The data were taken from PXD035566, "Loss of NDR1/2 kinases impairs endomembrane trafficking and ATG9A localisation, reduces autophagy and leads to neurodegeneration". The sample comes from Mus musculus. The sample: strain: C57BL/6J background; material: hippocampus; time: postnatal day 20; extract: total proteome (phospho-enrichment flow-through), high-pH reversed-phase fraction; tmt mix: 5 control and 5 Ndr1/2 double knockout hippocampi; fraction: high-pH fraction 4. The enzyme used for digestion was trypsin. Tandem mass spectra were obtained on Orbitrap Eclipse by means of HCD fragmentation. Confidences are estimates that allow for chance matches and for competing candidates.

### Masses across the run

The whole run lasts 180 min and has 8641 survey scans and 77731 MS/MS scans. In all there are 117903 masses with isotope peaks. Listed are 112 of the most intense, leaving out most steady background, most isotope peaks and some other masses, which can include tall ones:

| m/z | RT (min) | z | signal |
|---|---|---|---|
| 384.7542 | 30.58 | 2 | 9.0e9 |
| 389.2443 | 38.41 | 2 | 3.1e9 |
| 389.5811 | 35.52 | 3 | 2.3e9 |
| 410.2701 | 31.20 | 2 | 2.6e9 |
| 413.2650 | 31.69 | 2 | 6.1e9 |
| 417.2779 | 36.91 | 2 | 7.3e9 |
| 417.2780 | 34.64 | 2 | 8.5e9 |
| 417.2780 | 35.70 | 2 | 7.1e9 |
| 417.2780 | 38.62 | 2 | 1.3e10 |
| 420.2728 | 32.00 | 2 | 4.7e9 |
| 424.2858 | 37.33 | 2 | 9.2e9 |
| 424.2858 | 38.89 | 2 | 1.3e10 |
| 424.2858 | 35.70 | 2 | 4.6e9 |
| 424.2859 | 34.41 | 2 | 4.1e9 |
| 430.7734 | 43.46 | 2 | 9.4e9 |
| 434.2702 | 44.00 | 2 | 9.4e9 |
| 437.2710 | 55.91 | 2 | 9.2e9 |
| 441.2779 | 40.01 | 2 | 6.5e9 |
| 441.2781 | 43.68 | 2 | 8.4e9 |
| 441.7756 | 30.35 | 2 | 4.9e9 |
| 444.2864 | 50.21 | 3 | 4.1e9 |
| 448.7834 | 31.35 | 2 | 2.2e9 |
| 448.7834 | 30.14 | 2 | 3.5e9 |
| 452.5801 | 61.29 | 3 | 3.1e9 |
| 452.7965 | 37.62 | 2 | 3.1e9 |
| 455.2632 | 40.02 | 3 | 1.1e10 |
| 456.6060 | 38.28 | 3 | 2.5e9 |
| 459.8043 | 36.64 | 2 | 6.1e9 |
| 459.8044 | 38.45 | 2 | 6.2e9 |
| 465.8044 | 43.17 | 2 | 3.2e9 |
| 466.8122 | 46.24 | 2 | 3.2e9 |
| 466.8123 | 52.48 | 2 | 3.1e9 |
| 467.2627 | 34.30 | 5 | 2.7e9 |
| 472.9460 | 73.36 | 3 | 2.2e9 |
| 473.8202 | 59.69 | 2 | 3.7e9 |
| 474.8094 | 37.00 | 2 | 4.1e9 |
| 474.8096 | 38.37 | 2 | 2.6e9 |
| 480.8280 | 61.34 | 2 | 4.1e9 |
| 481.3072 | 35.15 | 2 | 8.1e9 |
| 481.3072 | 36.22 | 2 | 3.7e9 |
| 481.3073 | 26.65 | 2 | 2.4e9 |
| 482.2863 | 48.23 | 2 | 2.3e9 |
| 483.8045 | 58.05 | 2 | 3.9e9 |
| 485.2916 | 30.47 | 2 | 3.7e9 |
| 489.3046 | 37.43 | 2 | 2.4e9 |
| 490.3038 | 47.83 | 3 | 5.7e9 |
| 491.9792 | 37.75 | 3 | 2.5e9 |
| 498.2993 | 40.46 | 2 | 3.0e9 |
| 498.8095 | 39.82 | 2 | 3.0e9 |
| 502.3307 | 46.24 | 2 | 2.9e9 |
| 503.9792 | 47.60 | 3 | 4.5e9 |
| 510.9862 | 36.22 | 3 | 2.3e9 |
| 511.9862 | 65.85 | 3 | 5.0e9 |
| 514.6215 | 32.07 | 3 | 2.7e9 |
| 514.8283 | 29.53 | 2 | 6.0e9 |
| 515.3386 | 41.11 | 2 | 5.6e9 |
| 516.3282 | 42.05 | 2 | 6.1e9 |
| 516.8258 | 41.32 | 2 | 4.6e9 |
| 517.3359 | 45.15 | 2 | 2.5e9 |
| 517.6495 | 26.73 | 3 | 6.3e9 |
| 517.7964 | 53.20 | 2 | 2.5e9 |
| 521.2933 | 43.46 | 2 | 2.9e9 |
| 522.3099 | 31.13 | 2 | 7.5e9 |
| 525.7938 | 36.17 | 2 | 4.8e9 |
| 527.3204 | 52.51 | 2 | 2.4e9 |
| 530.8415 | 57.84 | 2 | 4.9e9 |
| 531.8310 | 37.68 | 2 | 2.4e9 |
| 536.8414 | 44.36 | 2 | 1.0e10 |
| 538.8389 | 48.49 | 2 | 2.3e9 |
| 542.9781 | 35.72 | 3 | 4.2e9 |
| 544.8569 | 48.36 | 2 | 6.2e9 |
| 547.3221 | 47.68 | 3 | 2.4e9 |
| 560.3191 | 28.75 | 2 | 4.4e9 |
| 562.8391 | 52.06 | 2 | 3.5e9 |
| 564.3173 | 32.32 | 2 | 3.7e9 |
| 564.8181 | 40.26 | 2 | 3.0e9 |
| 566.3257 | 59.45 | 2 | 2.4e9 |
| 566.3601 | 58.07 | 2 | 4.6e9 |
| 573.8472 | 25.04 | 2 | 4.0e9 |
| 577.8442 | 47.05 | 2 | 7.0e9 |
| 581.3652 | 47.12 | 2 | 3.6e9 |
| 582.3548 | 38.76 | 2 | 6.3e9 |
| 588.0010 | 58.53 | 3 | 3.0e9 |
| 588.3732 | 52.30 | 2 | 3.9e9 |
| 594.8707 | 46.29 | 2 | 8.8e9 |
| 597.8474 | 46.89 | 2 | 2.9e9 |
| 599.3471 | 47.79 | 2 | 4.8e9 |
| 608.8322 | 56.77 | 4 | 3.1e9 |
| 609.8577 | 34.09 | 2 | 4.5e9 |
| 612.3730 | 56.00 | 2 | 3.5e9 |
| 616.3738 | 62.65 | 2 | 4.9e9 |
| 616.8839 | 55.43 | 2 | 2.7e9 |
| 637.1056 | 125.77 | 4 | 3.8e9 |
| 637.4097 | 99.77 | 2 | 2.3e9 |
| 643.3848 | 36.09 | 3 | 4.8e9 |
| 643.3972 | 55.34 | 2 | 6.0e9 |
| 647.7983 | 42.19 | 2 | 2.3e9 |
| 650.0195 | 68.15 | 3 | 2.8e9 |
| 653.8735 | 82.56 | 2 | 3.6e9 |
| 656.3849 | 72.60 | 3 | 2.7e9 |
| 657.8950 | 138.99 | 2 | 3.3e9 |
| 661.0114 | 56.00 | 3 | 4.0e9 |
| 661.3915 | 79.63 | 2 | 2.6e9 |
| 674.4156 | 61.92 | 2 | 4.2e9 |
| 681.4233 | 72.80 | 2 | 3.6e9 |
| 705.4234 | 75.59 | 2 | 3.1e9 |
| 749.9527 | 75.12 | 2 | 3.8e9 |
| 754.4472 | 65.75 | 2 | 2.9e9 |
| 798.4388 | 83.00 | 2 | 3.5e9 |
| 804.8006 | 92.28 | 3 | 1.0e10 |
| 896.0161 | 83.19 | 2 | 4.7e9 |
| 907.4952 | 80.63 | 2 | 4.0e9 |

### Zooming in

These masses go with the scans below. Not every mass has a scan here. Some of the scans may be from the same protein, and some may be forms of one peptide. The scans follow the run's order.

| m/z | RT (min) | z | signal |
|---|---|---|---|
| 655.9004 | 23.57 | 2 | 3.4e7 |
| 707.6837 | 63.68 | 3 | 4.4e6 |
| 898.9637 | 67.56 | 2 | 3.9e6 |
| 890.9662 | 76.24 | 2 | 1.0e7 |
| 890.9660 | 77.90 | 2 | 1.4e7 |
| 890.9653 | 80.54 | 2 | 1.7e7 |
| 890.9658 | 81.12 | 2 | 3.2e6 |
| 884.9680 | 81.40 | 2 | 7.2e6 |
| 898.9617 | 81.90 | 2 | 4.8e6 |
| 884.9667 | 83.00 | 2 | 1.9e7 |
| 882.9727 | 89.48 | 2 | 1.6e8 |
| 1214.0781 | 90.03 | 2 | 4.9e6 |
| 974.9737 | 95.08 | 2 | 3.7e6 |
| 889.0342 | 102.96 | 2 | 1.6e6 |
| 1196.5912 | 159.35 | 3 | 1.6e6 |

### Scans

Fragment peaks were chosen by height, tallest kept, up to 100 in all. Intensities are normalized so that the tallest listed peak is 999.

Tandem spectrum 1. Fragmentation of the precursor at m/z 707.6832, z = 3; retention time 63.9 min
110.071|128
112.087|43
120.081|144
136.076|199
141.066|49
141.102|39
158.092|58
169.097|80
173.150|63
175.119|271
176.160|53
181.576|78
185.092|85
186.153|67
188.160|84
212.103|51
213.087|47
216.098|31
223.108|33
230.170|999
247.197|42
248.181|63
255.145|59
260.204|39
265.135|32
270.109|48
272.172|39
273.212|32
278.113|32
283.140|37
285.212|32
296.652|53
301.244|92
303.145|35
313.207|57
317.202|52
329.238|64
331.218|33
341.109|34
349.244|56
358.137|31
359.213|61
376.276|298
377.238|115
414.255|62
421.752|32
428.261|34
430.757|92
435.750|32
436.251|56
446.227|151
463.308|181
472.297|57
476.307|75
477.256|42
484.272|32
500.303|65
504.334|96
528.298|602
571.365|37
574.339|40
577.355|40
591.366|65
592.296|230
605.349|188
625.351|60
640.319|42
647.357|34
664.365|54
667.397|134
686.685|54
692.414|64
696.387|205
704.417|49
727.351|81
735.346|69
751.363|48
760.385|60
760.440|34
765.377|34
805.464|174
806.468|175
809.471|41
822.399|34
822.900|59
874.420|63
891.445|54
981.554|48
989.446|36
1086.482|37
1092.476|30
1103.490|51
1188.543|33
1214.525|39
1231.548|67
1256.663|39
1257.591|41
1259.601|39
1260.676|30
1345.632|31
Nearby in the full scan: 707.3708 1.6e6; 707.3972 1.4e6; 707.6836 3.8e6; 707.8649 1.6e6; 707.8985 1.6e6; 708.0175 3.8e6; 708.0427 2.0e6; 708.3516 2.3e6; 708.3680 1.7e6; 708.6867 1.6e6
Possible identities:
* (+229.16)-M(+15.99)TNPAIQNDFSYYRR | probable, 90%
From: CYFIP-related Rac1 interactor B (Cyrib, Q921M7)
Peak annotations: immonium R-NH3 at 112.087; immonium F at 120.081; immonium Y at 136.076; y1-NH3 at 158.092; y1 at 175.119; cleaved tag at 230.170; y2-H2O at 313.207; y2 at 331.218; b2-CH4SO at 414.255; y6++ at 446.227; y3-NH3 at 477.256; b3-CH4SO at 528.298; b3 at 592.296; b4-CH4SO at 625.351; y4-NH3 at 640.319; b5-CH4SO at 696.387; y5-NH3 at 727.351; b5 at 760.385; y12++ at 765.377; b6-CH4SO at 809.471; y13++ at 822.399; y13++ iso1 at 822.900; y6-NH3 at 874.420; y6 at 891.445; y7-NH3 at 989.446; y8-NH3 at 1103.490; y9-NH3 at 1231.548

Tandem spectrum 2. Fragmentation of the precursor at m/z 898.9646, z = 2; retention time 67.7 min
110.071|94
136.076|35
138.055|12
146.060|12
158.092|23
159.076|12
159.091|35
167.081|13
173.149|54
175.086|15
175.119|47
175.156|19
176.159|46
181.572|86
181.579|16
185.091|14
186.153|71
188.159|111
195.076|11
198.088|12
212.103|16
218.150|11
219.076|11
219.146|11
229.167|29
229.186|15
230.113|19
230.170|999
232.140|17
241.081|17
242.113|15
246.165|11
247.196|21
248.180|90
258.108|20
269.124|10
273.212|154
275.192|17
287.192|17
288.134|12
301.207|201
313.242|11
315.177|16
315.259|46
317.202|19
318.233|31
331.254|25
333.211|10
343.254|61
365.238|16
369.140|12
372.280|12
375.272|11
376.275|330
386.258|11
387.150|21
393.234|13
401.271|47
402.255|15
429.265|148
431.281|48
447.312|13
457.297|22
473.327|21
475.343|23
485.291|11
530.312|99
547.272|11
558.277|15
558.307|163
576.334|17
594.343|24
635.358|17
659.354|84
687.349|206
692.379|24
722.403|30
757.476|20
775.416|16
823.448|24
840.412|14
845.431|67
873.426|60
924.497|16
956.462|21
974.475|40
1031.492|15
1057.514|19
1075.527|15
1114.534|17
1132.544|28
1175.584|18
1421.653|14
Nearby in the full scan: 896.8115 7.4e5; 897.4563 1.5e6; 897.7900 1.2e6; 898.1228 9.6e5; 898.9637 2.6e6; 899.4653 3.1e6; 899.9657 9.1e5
Possible identities:
* (+229.16)-AQEEWTTGAW(+31.99)K(+229.16) | probable, 90%
From: Secretory carrier-associated membrane protein 5 (Scamp5, Q9JKD3)
Peak annotations: immonium W at 159.091; internal TGA-H2O at 212.103; internal TGA at 230.113; cleaved tag at 230.170; a1 at 273.212; b1 at 301.207; internal QEE-H2O at 369.140; y1 at 376.275; internal QEE at 387.150; a2 at 401.271; b2 at 429.265; a3 at 530.312; b3 at 558.307; y2-H2O at 576.334; y2 at 594.343; a4 at 659.354; b4 at 687.349; y4 at 722.403; y5 at 823.448; a5 at 845.431; b5 at 873.426; y6 at 924.497; b6-H2O at 956.462; b6 at 974.475; b7-H2O at 1057.514; b7 at 1075.527; b8-H2O at 1114.534; b8 at 1132.544; b10 at 1421.653

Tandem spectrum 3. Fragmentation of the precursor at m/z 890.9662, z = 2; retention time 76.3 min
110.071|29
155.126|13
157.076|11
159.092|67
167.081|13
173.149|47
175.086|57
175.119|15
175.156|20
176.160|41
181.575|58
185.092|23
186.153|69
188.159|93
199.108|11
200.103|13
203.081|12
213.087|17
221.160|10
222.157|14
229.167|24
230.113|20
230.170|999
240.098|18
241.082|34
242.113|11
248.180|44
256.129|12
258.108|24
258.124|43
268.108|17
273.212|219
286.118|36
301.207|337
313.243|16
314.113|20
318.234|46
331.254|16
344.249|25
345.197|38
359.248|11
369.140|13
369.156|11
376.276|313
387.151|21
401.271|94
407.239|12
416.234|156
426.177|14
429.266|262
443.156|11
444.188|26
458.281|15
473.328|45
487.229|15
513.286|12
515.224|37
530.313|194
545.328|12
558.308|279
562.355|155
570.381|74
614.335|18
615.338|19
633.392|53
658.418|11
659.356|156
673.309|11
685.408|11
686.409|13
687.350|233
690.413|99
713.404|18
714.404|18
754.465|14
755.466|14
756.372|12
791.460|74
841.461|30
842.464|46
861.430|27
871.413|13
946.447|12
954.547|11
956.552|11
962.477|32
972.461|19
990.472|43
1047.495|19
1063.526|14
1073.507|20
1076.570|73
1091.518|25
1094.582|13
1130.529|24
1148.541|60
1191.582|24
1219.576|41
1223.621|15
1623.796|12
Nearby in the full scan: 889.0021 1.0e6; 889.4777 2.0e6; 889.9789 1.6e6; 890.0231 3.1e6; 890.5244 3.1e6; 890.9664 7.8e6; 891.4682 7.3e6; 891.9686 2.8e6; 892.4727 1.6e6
Compared with scan 2, the neutral mass is about 16.00 Da lighter. Recurring here: that scan's b1, b2, b3, b4 and y1.
Possible identities:
* (+229.16)-AQEEW(+15.99)TTGAWK(+229.16) | favoured, 75%
* something unlisted | outside chance, 25%
From: Secretory carrier-associated membrane protein 5 (Scamp5, Q9JKD3), if the peptide is right
Peak annotations: immonium W at 159.092; internal TGA at 230.113; cleaved tag at 230.170; internal QE-H2O at 240.098; internal QE at 258.108; internal AW at 258.124; a1 at 273.212; b1 at 301.207; y1-NH3 at 359.248; internal QEE-H2O at 369.140; y1 at 376.276; internal QEE at 387.151; a2 at 401.271; b2 at 429.266; a3 at 530.313; y2-NH3 at 545.328; b3 at 558.308; y2 at 562.355; y3 at 633.392; a4 at 659.356; b4 at 687.350; y4 at 690.413; y5 at 791.460; b5-H2O at 871.413; a6 at 962.477; b6-H2O at 972.461; b6 at 990.472; a7 at 1063.526; b7-H2O at 1073.507; y7-H2O at 1076.570; b7 at 1091.518; y7 at 1094.582; b8-H2O at 1130.529; b8 at 1148.541; a9 at 1191.582; b9 at 1219.576; y8 at 1223.621

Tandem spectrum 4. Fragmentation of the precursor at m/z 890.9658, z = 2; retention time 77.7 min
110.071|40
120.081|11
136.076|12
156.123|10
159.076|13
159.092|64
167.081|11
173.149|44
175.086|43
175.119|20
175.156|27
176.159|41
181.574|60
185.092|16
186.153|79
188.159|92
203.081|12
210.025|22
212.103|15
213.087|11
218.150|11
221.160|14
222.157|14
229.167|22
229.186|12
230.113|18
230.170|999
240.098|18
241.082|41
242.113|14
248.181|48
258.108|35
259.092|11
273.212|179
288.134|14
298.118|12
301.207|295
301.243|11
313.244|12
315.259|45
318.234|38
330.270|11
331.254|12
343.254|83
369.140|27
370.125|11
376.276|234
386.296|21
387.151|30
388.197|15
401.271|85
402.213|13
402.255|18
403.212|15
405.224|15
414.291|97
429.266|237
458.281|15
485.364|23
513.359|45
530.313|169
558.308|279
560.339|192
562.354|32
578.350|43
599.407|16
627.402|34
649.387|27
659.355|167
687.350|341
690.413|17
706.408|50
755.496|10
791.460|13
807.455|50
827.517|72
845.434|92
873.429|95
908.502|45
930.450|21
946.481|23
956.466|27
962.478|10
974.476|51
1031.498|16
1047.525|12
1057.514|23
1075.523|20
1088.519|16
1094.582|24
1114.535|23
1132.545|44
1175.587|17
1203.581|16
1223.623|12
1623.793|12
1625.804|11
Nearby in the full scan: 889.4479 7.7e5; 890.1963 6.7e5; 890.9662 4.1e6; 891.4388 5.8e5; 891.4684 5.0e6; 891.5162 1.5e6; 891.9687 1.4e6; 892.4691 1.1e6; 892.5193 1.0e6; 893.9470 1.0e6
Relative to scan 2, this peptide measures about 16.00 Da lighter. The peaks in common include that scan's b2, b3, b4, b5, b6, b7, b8 and y1. Shifted by that mass: that scan's y2 to 578.350, y4 to 706.408, y5 to 807.455, y6 to 908.502.
Possible identities:
* (+229.16)-AQEEWTTGAW(+15.99)K(+229.16) | probable, 90%
From: Secretory carrier-associated membrane protein 5 (Scamp5, Q9JKD3)
Peak annotations: internal TG at 159.076; immonium W at 159.092; internal TGA-H2O at 212.103; internal TGA at 230.113; cleaved tag at 230.170; internal QE-H2O at 240.098; internal EE-H2O at 241.082; internal QE at 258.108; internal EE at 259.092; a1 at 273.212; internal WT at 288.134; b1 at 301.207; internal QEE-H2O at 369.140; y1 at 376.276; internal QEE at 387.151; a2 at 401.271; b2 at 429.266; a3 at 530.313; b3 at 558.308; y2-H2O at 560.339; y2 at 578.350; y3 at 649.387; a4 at 659.355; b4 at 687.350; y4 at 706.408; y5 at 807.455; a5 at 845.434; b5 at 873.429; y6 at 908.502; a6 at 946.481; b6-H2O at 956.466; b6 at 974.476; a7 at 1047.525; b7-H2O at 1057.514; b7 at 1075.523; y7 at 1094.582; b8-H2O at 1114.535; b8 at 1132.545; a9 at 1175.587; b9 at 1203.581; y8 at 1223.623

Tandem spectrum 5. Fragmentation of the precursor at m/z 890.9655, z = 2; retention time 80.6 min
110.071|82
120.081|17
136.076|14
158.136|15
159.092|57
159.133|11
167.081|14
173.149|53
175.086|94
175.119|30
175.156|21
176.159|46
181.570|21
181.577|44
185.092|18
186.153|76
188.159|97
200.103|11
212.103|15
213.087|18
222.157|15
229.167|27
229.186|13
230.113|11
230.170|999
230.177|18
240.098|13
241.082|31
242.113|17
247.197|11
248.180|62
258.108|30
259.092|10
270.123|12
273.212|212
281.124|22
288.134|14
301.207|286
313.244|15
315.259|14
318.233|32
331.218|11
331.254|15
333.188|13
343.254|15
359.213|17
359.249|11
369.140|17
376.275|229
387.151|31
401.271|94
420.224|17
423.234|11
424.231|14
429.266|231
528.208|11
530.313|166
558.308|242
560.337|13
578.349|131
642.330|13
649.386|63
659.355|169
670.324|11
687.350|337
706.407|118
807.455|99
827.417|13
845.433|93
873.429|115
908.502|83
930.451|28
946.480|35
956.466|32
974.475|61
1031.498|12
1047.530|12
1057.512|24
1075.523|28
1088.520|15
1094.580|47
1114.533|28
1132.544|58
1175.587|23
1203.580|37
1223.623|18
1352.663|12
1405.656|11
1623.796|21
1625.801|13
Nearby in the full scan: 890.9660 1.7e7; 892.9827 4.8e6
The same precursor as scan 4, but 3 min later. Recurring here: scan 4's y1, y2, y3, y4, y5, y6, y7 and y8.
Possible identities:
* (+229.16)-AQEEWTTGAW(+15.99)K(+229.16) | probable, 90%
From: Secretory carrier-associated membrane protein 5 (Scamp5, Q9JKD3)
Peak annotations: immonium W at 159.092; internal TGA-H2O at 212.103; internal TGA at 230.113; cleaved tag at 230.170; internal QE-H2O at 240.098; internal EE-H2O at 241.082; internal QE at 258.108; internal EE at 259.092; internal WT-H2O at 270.123; a1 at 273.212; internal WT at 288.134; b1 at 301.207; y1-NH3 at 359.249; internal QEE-H2O at 369.140; y1 at 376.275; internal QEE at 387.151; a2 at 401.271; b2 at 429.266; a3 at 530.313; b3 at 558.308; y2-H2O at 560.337; y2 at 578.349; y3 at 649.386; a4 at 659.355; b4-NH3 at 670.324; b4 at 687.350; y4 at 706.407; y5 at 807.455; a5 at 845.433; b5 at 873.429; y6 at 908.502; a6 at 946.480; b6-H2O at 956.466; b6 at 974.475; a7 at 1047.530; b7-H2O at 1057.512; b7 at 1075.523; y7 at 1094.580; b8-H2O at 1114.533; b8 at 1132.544; a9 at 1175.587; b9 at 1203.580; y8 at 1223.623; y9 at 1352.663; b10 at 1405.656

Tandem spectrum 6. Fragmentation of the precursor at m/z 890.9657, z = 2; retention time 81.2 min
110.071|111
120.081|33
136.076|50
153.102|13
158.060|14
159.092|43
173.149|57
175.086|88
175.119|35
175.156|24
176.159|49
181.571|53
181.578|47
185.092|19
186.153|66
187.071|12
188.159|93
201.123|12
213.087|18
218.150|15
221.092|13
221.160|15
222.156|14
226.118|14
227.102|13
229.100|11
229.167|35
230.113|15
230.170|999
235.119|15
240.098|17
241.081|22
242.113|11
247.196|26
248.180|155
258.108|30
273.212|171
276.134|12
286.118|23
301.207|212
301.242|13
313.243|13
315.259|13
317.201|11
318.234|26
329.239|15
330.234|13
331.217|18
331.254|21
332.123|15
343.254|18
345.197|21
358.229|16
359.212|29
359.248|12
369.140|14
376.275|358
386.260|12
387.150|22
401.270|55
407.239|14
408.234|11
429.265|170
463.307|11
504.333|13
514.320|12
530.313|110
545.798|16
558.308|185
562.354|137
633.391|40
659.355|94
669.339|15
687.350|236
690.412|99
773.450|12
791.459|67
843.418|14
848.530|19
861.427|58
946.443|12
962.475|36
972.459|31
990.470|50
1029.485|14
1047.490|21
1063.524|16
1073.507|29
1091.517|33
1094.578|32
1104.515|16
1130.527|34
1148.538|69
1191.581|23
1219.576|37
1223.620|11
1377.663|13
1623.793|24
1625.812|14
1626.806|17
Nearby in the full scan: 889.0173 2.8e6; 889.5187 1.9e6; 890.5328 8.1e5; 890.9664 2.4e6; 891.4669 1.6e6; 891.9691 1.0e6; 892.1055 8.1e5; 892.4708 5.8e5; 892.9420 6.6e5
The same precursor as scan 4, but 4 min later. A modification may sit on another residue here, which would move the fragments between the two sites. Shared peaks include that scan's b1, b2, b3, b4, y1, y7 and y8.
Possible identities:
* (+229.16)-AQEEW(+15.99)TTGAWK(+229.16) | favoured, 75%
* something unlisted | outside chance, 25%
From: Secretory carrier-associated membrane protein 5 (Scamp5, Q9JKD3), if the peptide is right
Peak annotations: immonium W at 159.092; internal TGA at 230.113; cleaved tag at 230.170; internal QE-H2O at 240.098; internal QE at 258.108; a1 at 273.212; b1 at 301.207; internal EW(+15.99) at 332.123; y1-NH3 at 359.248; internal QEE-H2O at 369.140; y1 at 376.275; internal QEE at 387.150; a2 at 401.270; b2 at 429.265; a3 at 530.313; b3 at 558.308; y2 at 562.354; y3 at 633.391; a4 at 659.355; b4-H2O at 669.339; b4 at 687.350; y4 at 690.412; y5-H2O at 773.450; y5 at 791.459; a6 at 962.475; b6-H2O at 972.459; b6 at 990.470; a7 at 1063.524; b7-H2O at 1073.507; b7 at 1091.517; y7 at 1094.578; b8-H2O at 1130.527; b8 at 1148.538; a9 at 1191.581; b9 at 1219.576; y8 at 1223.620

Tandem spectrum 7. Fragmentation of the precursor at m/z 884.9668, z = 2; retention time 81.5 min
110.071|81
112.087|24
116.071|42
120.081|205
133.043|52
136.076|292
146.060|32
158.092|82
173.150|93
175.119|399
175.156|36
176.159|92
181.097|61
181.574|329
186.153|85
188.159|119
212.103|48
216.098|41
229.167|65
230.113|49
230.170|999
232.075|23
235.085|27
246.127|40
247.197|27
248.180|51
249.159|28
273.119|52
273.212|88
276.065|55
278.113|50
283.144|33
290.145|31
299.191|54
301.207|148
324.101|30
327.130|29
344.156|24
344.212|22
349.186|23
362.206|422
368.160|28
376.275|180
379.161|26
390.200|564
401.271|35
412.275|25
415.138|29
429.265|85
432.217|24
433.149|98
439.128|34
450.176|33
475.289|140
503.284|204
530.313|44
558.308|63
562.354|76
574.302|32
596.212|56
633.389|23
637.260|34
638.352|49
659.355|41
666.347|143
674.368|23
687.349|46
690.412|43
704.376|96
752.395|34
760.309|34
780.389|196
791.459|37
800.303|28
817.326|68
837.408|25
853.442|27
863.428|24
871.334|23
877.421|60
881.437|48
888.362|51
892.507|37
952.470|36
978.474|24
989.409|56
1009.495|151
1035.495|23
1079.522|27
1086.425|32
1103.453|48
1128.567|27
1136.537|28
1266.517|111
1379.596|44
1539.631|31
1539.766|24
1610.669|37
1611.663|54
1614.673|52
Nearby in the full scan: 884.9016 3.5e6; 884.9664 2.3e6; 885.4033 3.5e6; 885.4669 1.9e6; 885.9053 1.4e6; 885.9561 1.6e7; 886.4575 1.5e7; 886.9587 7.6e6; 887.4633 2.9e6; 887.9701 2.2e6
Possible identities:
* (+229.16)-AQEEW(+3.99)TTGAWK(+229.16) | uncertain, 40%
* something unlisted | uncertain, 60%
From: Secretory carrier-associated membrane protein 5 (Scamp5, Q9JKD3), if the peptide is right
Peak annotations: cleaved tag at 230.170; a1 at 273.212; b1 at 301.207; y1 at 376.275; a2 at 401.271; b2 at 429.265; a3 at 530.313; b3 at 558.308; y2 at 562.354; y3 at 633.389; a4 at 659.355; b4 at 687.349; y4 at 690.412; y5 at 791.459; b5 at 877.421; y6 at 892.507; b6 at 978.474; b7 at 1079.522; b8 at 1136.537

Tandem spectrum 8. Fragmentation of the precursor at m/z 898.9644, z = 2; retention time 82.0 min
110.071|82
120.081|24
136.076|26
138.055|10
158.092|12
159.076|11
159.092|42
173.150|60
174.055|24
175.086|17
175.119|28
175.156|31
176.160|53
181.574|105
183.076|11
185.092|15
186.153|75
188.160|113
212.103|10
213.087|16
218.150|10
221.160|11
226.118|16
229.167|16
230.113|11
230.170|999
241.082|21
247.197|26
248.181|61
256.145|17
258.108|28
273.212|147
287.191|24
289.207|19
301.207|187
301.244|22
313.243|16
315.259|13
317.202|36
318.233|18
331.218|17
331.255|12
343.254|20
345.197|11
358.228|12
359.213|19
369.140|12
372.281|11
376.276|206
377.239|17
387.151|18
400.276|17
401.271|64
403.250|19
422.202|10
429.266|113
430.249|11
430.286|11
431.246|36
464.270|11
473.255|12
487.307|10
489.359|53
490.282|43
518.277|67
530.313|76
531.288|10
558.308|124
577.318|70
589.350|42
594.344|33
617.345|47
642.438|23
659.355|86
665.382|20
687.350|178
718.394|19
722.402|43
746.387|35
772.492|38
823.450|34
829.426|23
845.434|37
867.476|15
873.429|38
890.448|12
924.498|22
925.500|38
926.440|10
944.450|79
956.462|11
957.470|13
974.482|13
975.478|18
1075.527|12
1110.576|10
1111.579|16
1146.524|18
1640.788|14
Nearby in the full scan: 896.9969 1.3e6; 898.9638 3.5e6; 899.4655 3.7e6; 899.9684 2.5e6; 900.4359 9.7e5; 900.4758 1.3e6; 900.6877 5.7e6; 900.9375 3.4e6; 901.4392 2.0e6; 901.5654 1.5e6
The same precursor as scan 2, but 14 min later. Recurring here: that scan's b5, b6, b7, y1, y2, y4, y5 and y6.
Possible identities:
* (+229.16)-AQEEWTTGAW(+31.99)K(+229.16) | probable, 90%
From: Secretory carrier-associated membrane protein 5 (Scamp5, Q9JKD3)
Peak annotations: immonium W at 159.092; internal TGA-H2O at 212.103; internal TGA at 230.113; cleaved tag at 230.170; a1 at 273.212; b1 at 301.207; internal QEE-H2O at 369.140; y1 at 376.276; internal QEE at 387.151; a2 at 401.271; b2 at 429.266; a3 at 530.313; b3 at 558.308; y2-NH3 at 577.318; y2 at 594.344; a4 at 659.355; y3 at 665.382; b4 at 687.350; y4 at 722.402; y5 at 823.450; a5 at 845.434; b5 at 873.429; precursor-NH3++ at 890.448; y6 at 924.498; b6-H2O at 956.462; b6-H2O iso1 at 957.470; b6 at 974.482; b7 at 1075.527; y7 at 1110.576

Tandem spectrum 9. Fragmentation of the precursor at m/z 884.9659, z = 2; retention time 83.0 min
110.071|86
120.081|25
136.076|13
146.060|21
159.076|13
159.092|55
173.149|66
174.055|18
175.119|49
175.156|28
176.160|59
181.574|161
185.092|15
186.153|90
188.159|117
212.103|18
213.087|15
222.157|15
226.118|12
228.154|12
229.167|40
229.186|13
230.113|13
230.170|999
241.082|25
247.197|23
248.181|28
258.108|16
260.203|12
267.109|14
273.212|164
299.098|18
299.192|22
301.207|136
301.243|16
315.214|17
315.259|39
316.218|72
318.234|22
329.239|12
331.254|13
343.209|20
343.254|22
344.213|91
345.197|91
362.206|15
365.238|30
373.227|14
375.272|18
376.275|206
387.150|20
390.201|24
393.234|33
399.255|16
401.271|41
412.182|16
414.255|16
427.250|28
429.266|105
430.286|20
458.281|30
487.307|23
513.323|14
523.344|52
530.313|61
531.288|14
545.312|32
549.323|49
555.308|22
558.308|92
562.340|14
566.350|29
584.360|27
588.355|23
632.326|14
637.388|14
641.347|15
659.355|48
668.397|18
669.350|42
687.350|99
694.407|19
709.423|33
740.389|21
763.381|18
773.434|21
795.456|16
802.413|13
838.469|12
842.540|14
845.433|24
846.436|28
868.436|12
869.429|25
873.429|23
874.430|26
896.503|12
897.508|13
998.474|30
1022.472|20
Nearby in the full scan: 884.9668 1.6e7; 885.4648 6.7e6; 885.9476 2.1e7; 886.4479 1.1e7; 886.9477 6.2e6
Against scan 5, the neutral mass is about 12.00 Da lighter. Shared peaks include that scan's b1, b2, b3, b4, b5 and y1. Shifted by that mass: that scan's y2 to 566.350, y3 to 637.388, y4 to 694.407, y5 to 795.456, y6 to 896.503.
Possible identities:
* (+229.16)-AQEEWTTGAW(+3.99)K(+229.16) | probable, 90%
From: Secretory carrier-associated membrane protein 5 (Scamp5, Q9JKD3)
Peak annotations: immonium W at 159.092; internal TGA-H2O at 212.103; internal TGA at 230.113; cleaved tag at 230.170; a1 at 273.212; b1 at 301.207; y1 at 376.275; internal QEE at 387.150; a2 at 401.271; b2 at 429.266; a3 at 530.313; y2-NH3 at 549.323; b3 at 558.308; y2 at 566.350; y3 at 637.388; a4 at 659.355; b4 at 687.350; y4 at 694.407; y5 at 795.456; a5 at 845.433; b5 at 873.429; y6 at 896.503; y6 iso1 at 897.508

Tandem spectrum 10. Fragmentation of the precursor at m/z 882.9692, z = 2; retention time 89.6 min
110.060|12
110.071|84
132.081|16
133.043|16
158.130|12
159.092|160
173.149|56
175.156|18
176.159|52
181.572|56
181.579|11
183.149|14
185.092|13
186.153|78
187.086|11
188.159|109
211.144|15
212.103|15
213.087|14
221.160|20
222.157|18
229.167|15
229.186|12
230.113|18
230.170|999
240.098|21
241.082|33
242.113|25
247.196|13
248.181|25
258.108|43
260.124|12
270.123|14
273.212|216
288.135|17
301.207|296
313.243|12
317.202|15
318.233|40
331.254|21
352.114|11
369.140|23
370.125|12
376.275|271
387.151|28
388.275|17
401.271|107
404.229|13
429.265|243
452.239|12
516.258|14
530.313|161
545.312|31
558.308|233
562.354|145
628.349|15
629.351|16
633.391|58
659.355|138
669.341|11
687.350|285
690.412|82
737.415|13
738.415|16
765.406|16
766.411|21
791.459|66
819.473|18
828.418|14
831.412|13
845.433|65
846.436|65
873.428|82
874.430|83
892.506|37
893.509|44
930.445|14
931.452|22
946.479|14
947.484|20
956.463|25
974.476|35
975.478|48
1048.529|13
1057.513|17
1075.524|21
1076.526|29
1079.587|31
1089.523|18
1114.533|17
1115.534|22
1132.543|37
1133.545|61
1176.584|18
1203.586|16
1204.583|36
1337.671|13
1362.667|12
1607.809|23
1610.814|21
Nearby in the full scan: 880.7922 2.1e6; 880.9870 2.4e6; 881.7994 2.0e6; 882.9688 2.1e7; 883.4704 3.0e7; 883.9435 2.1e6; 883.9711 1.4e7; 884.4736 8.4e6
Against scan 9, the neutral mass is about 3.99 Da lighter. Recurring here: scan 9's b1, b2, b3, b4, b5 and y1. Moved by the same mass: that scan's y2 to 562.354, y3 to 633.391, y4 to 690.412, y5 to 791.459, y6 to 892.506.
Possible identities:
* (+229.16)-AQEEWTTGAWK(+229.16) | secure, 99%
From: Secretory carrier-associated membrane protein 5 (Scamp5, Q9JKD3)
Peak annotations: immonium W at 159.092; internal TGA-H2O at 212.103; internal TGA at 230.113; cleaved tag at 230.170; internal QE-H2O at 240.098; internal TTG-H2O at 242.113; internal QE at 258.108; internal TTG at 260.124; internal WT-H2O at 270.123; a1 at 273.212; internal WT at 288.135; b1 at 301.207; internal QEE-H2O at 369.140; y1 at 376.275; internal QEE at 387.151; a2 at 401.271; b2 at 429.265; a3 at 530.313; b3 at 558.308; y2 at 562.354; y3 at 633.391; a4 at 659.355; b4-H2O at 669.341; b4 at 687.350; y4 at 690.412; y5 at 791.459; a5 at 845.433; a5 iso1 at 846.436; b5 at 873.428; b5 iso1 at 874.430; y6 at 892.506; a6 at 946.479; b6-H2O at 956.463; b6 at 974.476; b7-H2O at 1057.513; b7 at 1075.524; b8-H2O at 1114.533; b8-H2O iso1 at 1115.534; b8 at 1132.543; b9 at 1203.586

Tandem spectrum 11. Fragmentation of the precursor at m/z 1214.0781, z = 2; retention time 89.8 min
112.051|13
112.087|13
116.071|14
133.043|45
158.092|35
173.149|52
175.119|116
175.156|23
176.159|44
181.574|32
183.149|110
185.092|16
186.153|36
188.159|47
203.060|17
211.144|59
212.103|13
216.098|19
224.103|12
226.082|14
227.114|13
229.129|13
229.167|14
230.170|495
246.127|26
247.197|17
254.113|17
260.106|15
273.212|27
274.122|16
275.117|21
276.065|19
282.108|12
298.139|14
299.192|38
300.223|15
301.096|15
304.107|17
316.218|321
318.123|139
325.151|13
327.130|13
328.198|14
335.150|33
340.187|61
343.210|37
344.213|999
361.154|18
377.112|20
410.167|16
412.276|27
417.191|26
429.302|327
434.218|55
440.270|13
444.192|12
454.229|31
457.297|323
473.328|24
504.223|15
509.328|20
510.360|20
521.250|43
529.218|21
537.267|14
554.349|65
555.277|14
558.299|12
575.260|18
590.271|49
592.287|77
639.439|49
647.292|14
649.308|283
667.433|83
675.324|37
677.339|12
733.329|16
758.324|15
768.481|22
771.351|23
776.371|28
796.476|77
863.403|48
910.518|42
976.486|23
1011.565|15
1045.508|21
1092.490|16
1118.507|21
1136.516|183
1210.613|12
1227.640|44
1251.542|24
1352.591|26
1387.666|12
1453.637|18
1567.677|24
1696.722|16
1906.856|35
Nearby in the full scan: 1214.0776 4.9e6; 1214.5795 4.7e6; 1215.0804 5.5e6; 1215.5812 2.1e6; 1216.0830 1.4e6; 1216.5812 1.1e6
Possible identities:
* (+229.16)-NLPIENTTDC(+57.02)LSTM(+15.99)ASVC(+57.02)R | secure, 99%
From: CYFIP-related Rac1 interactor B (Cyrib, Q921M7)
Peak annotations: immonium R-NH3 at 112.087; immonium C(cam) at 133.043; y1-NH3 at 158.092; y1 at 175.119; internal LP-CO at 183.149; internal LP at 211.144; internal NT at 216.098; cleaved tag at 230.170; internal C(+57.02)L-CO at 246.127; internal VC(+57.02) at 260.106; internal C(+57.02)L at 274.122; internal DC(+57.02) at 276.065; a1 at 316.218; y2-NH3 at 318.123; y2 at 335.150; internal PIE at 340.187; b1 at 344.213; internal C(+57.02)LS at 361.154; internal TDC(+57.02) at 377.112; y3-NH3 at 417.191; a2 at 429.302; y3 at 434.218; b2-NH3 at 440.270; internal PIEN at 454.229; b2 at 457.297; y4-NH3 at 504.223; y4 at 521.250; b3 at 554.349; internal PIENT at 555.277; y5-NH3 at 575.260; y5 at 592.287; a4 at 639.439; b4 at 667.433; y6-CH4SO at 675.324; a5 at 768.481; y7-CH4SO at 776.371; b5 at 796.476; y8-CH4SO at 863.403; b6 at 910.518; y9-CH4SO at 976.486; b7 at 1011.565; y10-CH4SO at 1136.516; b9-NH3 at 1210.613; b9 at 1227.640; y11-CH4SO at 1251.542; y12-CH4SO at 1352.591; b10 at 1387.666; y13-CH4SO at 1453.637; y14-CH4SO at 1567.677; y15-CH4SO at 1696.722; y17-CH4SO at 1906.856

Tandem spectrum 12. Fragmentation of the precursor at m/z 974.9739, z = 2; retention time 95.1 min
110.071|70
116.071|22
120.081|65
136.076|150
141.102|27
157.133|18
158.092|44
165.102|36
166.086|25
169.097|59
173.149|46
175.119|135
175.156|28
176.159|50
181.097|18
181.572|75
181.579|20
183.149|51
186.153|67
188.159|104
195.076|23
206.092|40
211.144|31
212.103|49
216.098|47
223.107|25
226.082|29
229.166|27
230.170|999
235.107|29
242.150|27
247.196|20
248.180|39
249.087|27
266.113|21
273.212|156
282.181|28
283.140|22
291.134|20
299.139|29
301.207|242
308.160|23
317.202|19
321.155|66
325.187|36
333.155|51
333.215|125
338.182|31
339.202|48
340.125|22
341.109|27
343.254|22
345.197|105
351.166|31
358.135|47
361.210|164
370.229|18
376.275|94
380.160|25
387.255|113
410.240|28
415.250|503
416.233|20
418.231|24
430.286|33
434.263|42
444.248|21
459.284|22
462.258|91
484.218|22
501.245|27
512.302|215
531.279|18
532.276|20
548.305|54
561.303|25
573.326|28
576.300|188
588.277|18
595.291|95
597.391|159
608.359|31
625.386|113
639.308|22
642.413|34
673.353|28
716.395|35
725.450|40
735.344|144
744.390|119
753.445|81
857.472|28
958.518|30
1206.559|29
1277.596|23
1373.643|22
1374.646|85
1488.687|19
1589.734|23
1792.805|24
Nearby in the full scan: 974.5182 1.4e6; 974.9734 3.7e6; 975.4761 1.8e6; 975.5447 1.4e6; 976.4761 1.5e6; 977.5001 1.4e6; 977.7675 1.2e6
Possible identities:
* (+229.16)-MTNPAIQNDFSYYR | secure, 99%
From: CYFIP-related Rac1 interactor B (Cyrib, Q921M7)
Peak annotations: immonium F at 120.081; immonium Y at 136.076; y1-NH3 at 158.092; y1 at 175.119; cleaved tag at 230.170; internal PAI at 282.181; internal NPA at 283.140; y2-NH3 at 321.155; a1 at 333.215; y2 at 338.182; internal QND at 358.135; b1 at 361.210; internal PAIQ at 410.240; a2 at 434.263; b2-H2O at 444.248; b2 at 462.258; y3-NH3 at 484.218; y3 at 501.245; a3 at 548.305; b3 at 576.300; y4 at 588.277; internal PAIQND at 639.308; b4 at 673.353; a5 at 716.395; y5 at 735.344; b5 at 744.390; b6 at 857.472; y11 at 1373.643

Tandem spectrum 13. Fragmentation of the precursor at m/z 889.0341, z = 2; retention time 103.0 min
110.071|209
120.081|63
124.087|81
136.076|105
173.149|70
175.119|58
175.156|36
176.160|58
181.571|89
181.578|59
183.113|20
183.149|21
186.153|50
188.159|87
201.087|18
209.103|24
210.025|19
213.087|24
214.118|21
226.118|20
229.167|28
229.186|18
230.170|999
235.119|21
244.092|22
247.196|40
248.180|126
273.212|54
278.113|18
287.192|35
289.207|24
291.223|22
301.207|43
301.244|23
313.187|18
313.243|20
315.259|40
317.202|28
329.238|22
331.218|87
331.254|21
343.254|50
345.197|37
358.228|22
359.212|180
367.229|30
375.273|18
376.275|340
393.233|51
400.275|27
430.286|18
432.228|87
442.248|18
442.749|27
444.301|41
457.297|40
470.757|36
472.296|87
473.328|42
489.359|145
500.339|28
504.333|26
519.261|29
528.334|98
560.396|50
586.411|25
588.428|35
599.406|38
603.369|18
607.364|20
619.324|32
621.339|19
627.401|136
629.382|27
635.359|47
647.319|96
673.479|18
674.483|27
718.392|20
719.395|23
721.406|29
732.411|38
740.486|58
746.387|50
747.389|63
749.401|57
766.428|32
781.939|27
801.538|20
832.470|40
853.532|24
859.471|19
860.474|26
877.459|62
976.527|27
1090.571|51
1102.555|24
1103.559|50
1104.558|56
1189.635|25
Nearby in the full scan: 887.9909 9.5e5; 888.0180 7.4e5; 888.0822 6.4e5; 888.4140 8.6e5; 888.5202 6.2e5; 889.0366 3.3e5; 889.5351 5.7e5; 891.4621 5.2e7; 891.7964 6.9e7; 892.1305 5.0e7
Possible identities:
* (+229.16)-EIYNQVNVVLK(+229.16) | secure, 99%
From: CYFIP-related Rac1 interactor B (Cyrib, Q921M7)
Peak annotations: immonium Y at 136.076; cleaved tag at 230.170; internal VNV at 313.187; a1 at 331.218; b1 at 359.212; y1 at 376.275; a2 at 444.301; b2 at 472.296; y2 at 489.359; y3 at 588.428; a3 at 607.364; b3 at 635.359; a4 at 721.406; b4 at 749.401; y5 at 801.538; b5 at 877.459; b6 at 976.527; b7 at 1090.571; b8 at 1189.635
Probable second peptide in the scan: (+229.16)-SDSQVIQDIALK(+229.16) (2+), giving b2 at 432.228; b3 at 519.261; y3 at 560.396; b4 at 647.319; y4 at 673.479; b5 at 746.387; b6 at 859.471; b8 at 1102.555

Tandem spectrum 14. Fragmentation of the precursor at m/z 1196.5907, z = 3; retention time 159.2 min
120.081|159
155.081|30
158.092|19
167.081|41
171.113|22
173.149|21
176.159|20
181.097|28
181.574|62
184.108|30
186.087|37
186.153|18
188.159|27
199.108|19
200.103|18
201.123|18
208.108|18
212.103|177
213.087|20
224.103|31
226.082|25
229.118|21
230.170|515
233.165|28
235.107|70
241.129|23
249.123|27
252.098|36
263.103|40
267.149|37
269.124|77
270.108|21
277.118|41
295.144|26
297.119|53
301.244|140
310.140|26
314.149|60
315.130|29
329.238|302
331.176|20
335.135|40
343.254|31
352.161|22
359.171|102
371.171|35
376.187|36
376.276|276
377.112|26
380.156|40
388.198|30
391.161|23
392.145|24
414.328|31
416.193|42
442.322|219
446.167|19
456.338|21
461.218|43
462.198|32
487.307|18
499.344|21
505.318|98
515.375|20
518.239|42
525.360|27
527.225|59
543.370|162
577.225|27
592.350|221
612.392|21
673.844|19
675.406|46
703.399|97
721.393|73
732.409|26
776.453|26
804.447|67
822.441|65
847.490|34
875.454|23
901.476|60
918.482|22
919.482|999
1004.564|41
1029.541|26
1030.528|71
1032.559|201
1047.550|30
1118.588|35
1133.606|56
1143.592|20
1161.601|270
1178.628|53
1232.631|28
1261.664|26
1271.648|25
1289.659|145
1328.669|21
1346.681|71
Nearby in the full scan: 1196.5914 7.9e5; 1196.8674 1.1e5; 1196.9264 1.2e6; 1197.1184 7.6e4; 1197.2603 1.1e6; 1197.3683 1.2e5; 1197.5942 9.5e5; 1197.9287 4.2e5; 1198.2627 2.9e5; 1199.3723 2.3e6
Possible identities:
* (+229.16)-VLTC(+57.02)TDLEQGPNFFLDFENAQPTESEK(+229.16) | secure, 99%
From: CYFIP-related Rac1 interactor B (Cyrib, Q921M7)
Peak annotations: immonium F at 120.081; internal GP at 155.081; internal QG-CO at 158.092; internal PT-CO at 171.113; internal PT-H2O at 181.097; internal PN-CO at 184.108; internal QG at 186.087; internal PT at 199.108; internal AQ at 200.103; internal DL-CO at 201.123; internal PN at 212.103; internal DL at 229.118; cleaved tag at 230.170; internal DF-CO at 235.107; internal FE-CO at 249.123; internal DF at 263.103; internal FF-CO at 267.149; internal GPN at 269.124; internal FE at 277.118; internal FF at 295.144; internal EQG-H2O at 297.119; a1 at 301.244; internal EQG at 315.130; b1 at 329.238; internal PNF at 359.171; internal FLD at 376.187; y1 at 376.276; internal C(+57.02)TD at 377.112; internal FEN at 391.161; internal DFE at 392.145; a2 at 414.328; internal GPNF at 416.193; b2 at 442.322; internal FENA at 462.198; y2-H2O at 487.307; y2 at 505.318; a3 at 515.375; b3-H2O at 525.360; b3 at 543.370; y3 at 592.350; a4 at 675.406; b4 at 703.399; y4 at 721.393; a5 at 776.453; b5 at 804.447; y5 at 822.441; b6 at 919.482; a7 at 1004.564; y7-H2O at 1029.541; y7-NH3 at 1030.528; b7 at 1032.559; y7 at 1047.550; y8 at 1118.588; a8 at 1133.606; b8-H2O at 1143.592; b8 at 1161.601; y9 at 1232.631; a9 at 1261.664; b9-H2O at 1271.648; b9 at 1289.659; b10-H2O at 1328.669; b10 at 1346.681

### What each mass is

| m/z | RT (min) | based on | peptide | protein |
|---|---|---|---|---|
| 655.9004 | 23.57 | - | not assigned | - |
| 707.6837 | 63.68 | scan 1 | (+229.16)-M(+15.99)TNPAIQNDFSYYRR | Cyrib |
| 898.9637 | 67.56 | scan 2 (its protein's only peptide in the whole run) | (+229.16)-AQEEWTTGAW(+31.99)K(+229.16) | Scamp5 (rests on one peptide) |
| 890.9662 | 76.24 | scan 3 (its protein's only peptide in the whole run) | (+229.16)-AQEEW(+15.99)TTGAWK(+229.16) (uncertain) | Scamp5, if the peptide is right (rests on one peptide) |
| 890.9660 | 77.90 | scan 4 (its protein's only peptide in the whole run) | (+229.16)-AQEEWTTGAW(+15.99)K(+229.16) | Scamp5 (rests on one peptide) |
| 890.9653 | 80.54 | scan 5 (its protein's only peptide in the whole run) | (+229.16)-AQEEWTTGAW(+15.99)K(+229.16) | Scamp5 (rests on one peptide) |
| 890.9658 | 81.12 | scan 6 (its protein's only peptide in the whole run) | (+229.16)-AQEEW(+15.99)TTGAWK(+229.16) (uncertain) | Scamp5, if the peptide is right (rests on one peptide) |
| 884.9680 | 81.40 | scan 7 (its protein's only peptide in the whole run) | (+229.16)-AQEEW(+3.99)TTGAWK(+229.16) (only a guess) | Scamp5, if the peptide is right (rests on one peptide) |
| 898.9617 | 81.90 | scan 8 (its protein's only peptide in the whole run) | (+229.16)-AQEEWTTGAW(+31.99)K(+229.16) | Scamp5 (rests on one peptide) |
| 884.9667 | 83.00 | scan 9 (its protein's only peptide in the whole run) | (+229.16)-AQEEWTTGAW(+3.99)K(+229.16) | Scamp5 (rests on one peptide) |
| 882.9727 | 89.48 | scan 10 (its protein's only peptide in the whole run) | (+229.16)-AQEEWTTGAWK(+229.16) | Scamp5 (rests on one peptide) |
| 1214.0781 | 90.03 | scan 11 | (+229.16)-NLPIENTTDC(+57.02)LSTM(+15.99)ASVC(+57.02)R | Cyrib |
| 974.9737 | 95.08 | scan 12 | (+229.16)-MTNPAIQNDFSYYR | Cyrib |
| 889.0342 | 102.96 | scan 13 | (+229.16)-EIYNQVNVVLK(+229.16) | Cyrib |
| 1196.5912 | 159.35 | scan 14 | (+229.16)-VLTC(+57.02)TDLEQGPNFFLDFENAQPTESEK(+229.16) | Cyrib |

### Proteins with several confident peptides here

- Scans 1, 11, 12, 13 and 14: 5 peptides of CYFIP-related Rac1 interactor B (Cyrib, Q921M7). These scans cover residues 7-44, 147-161 and 214-232 of its 324 residues.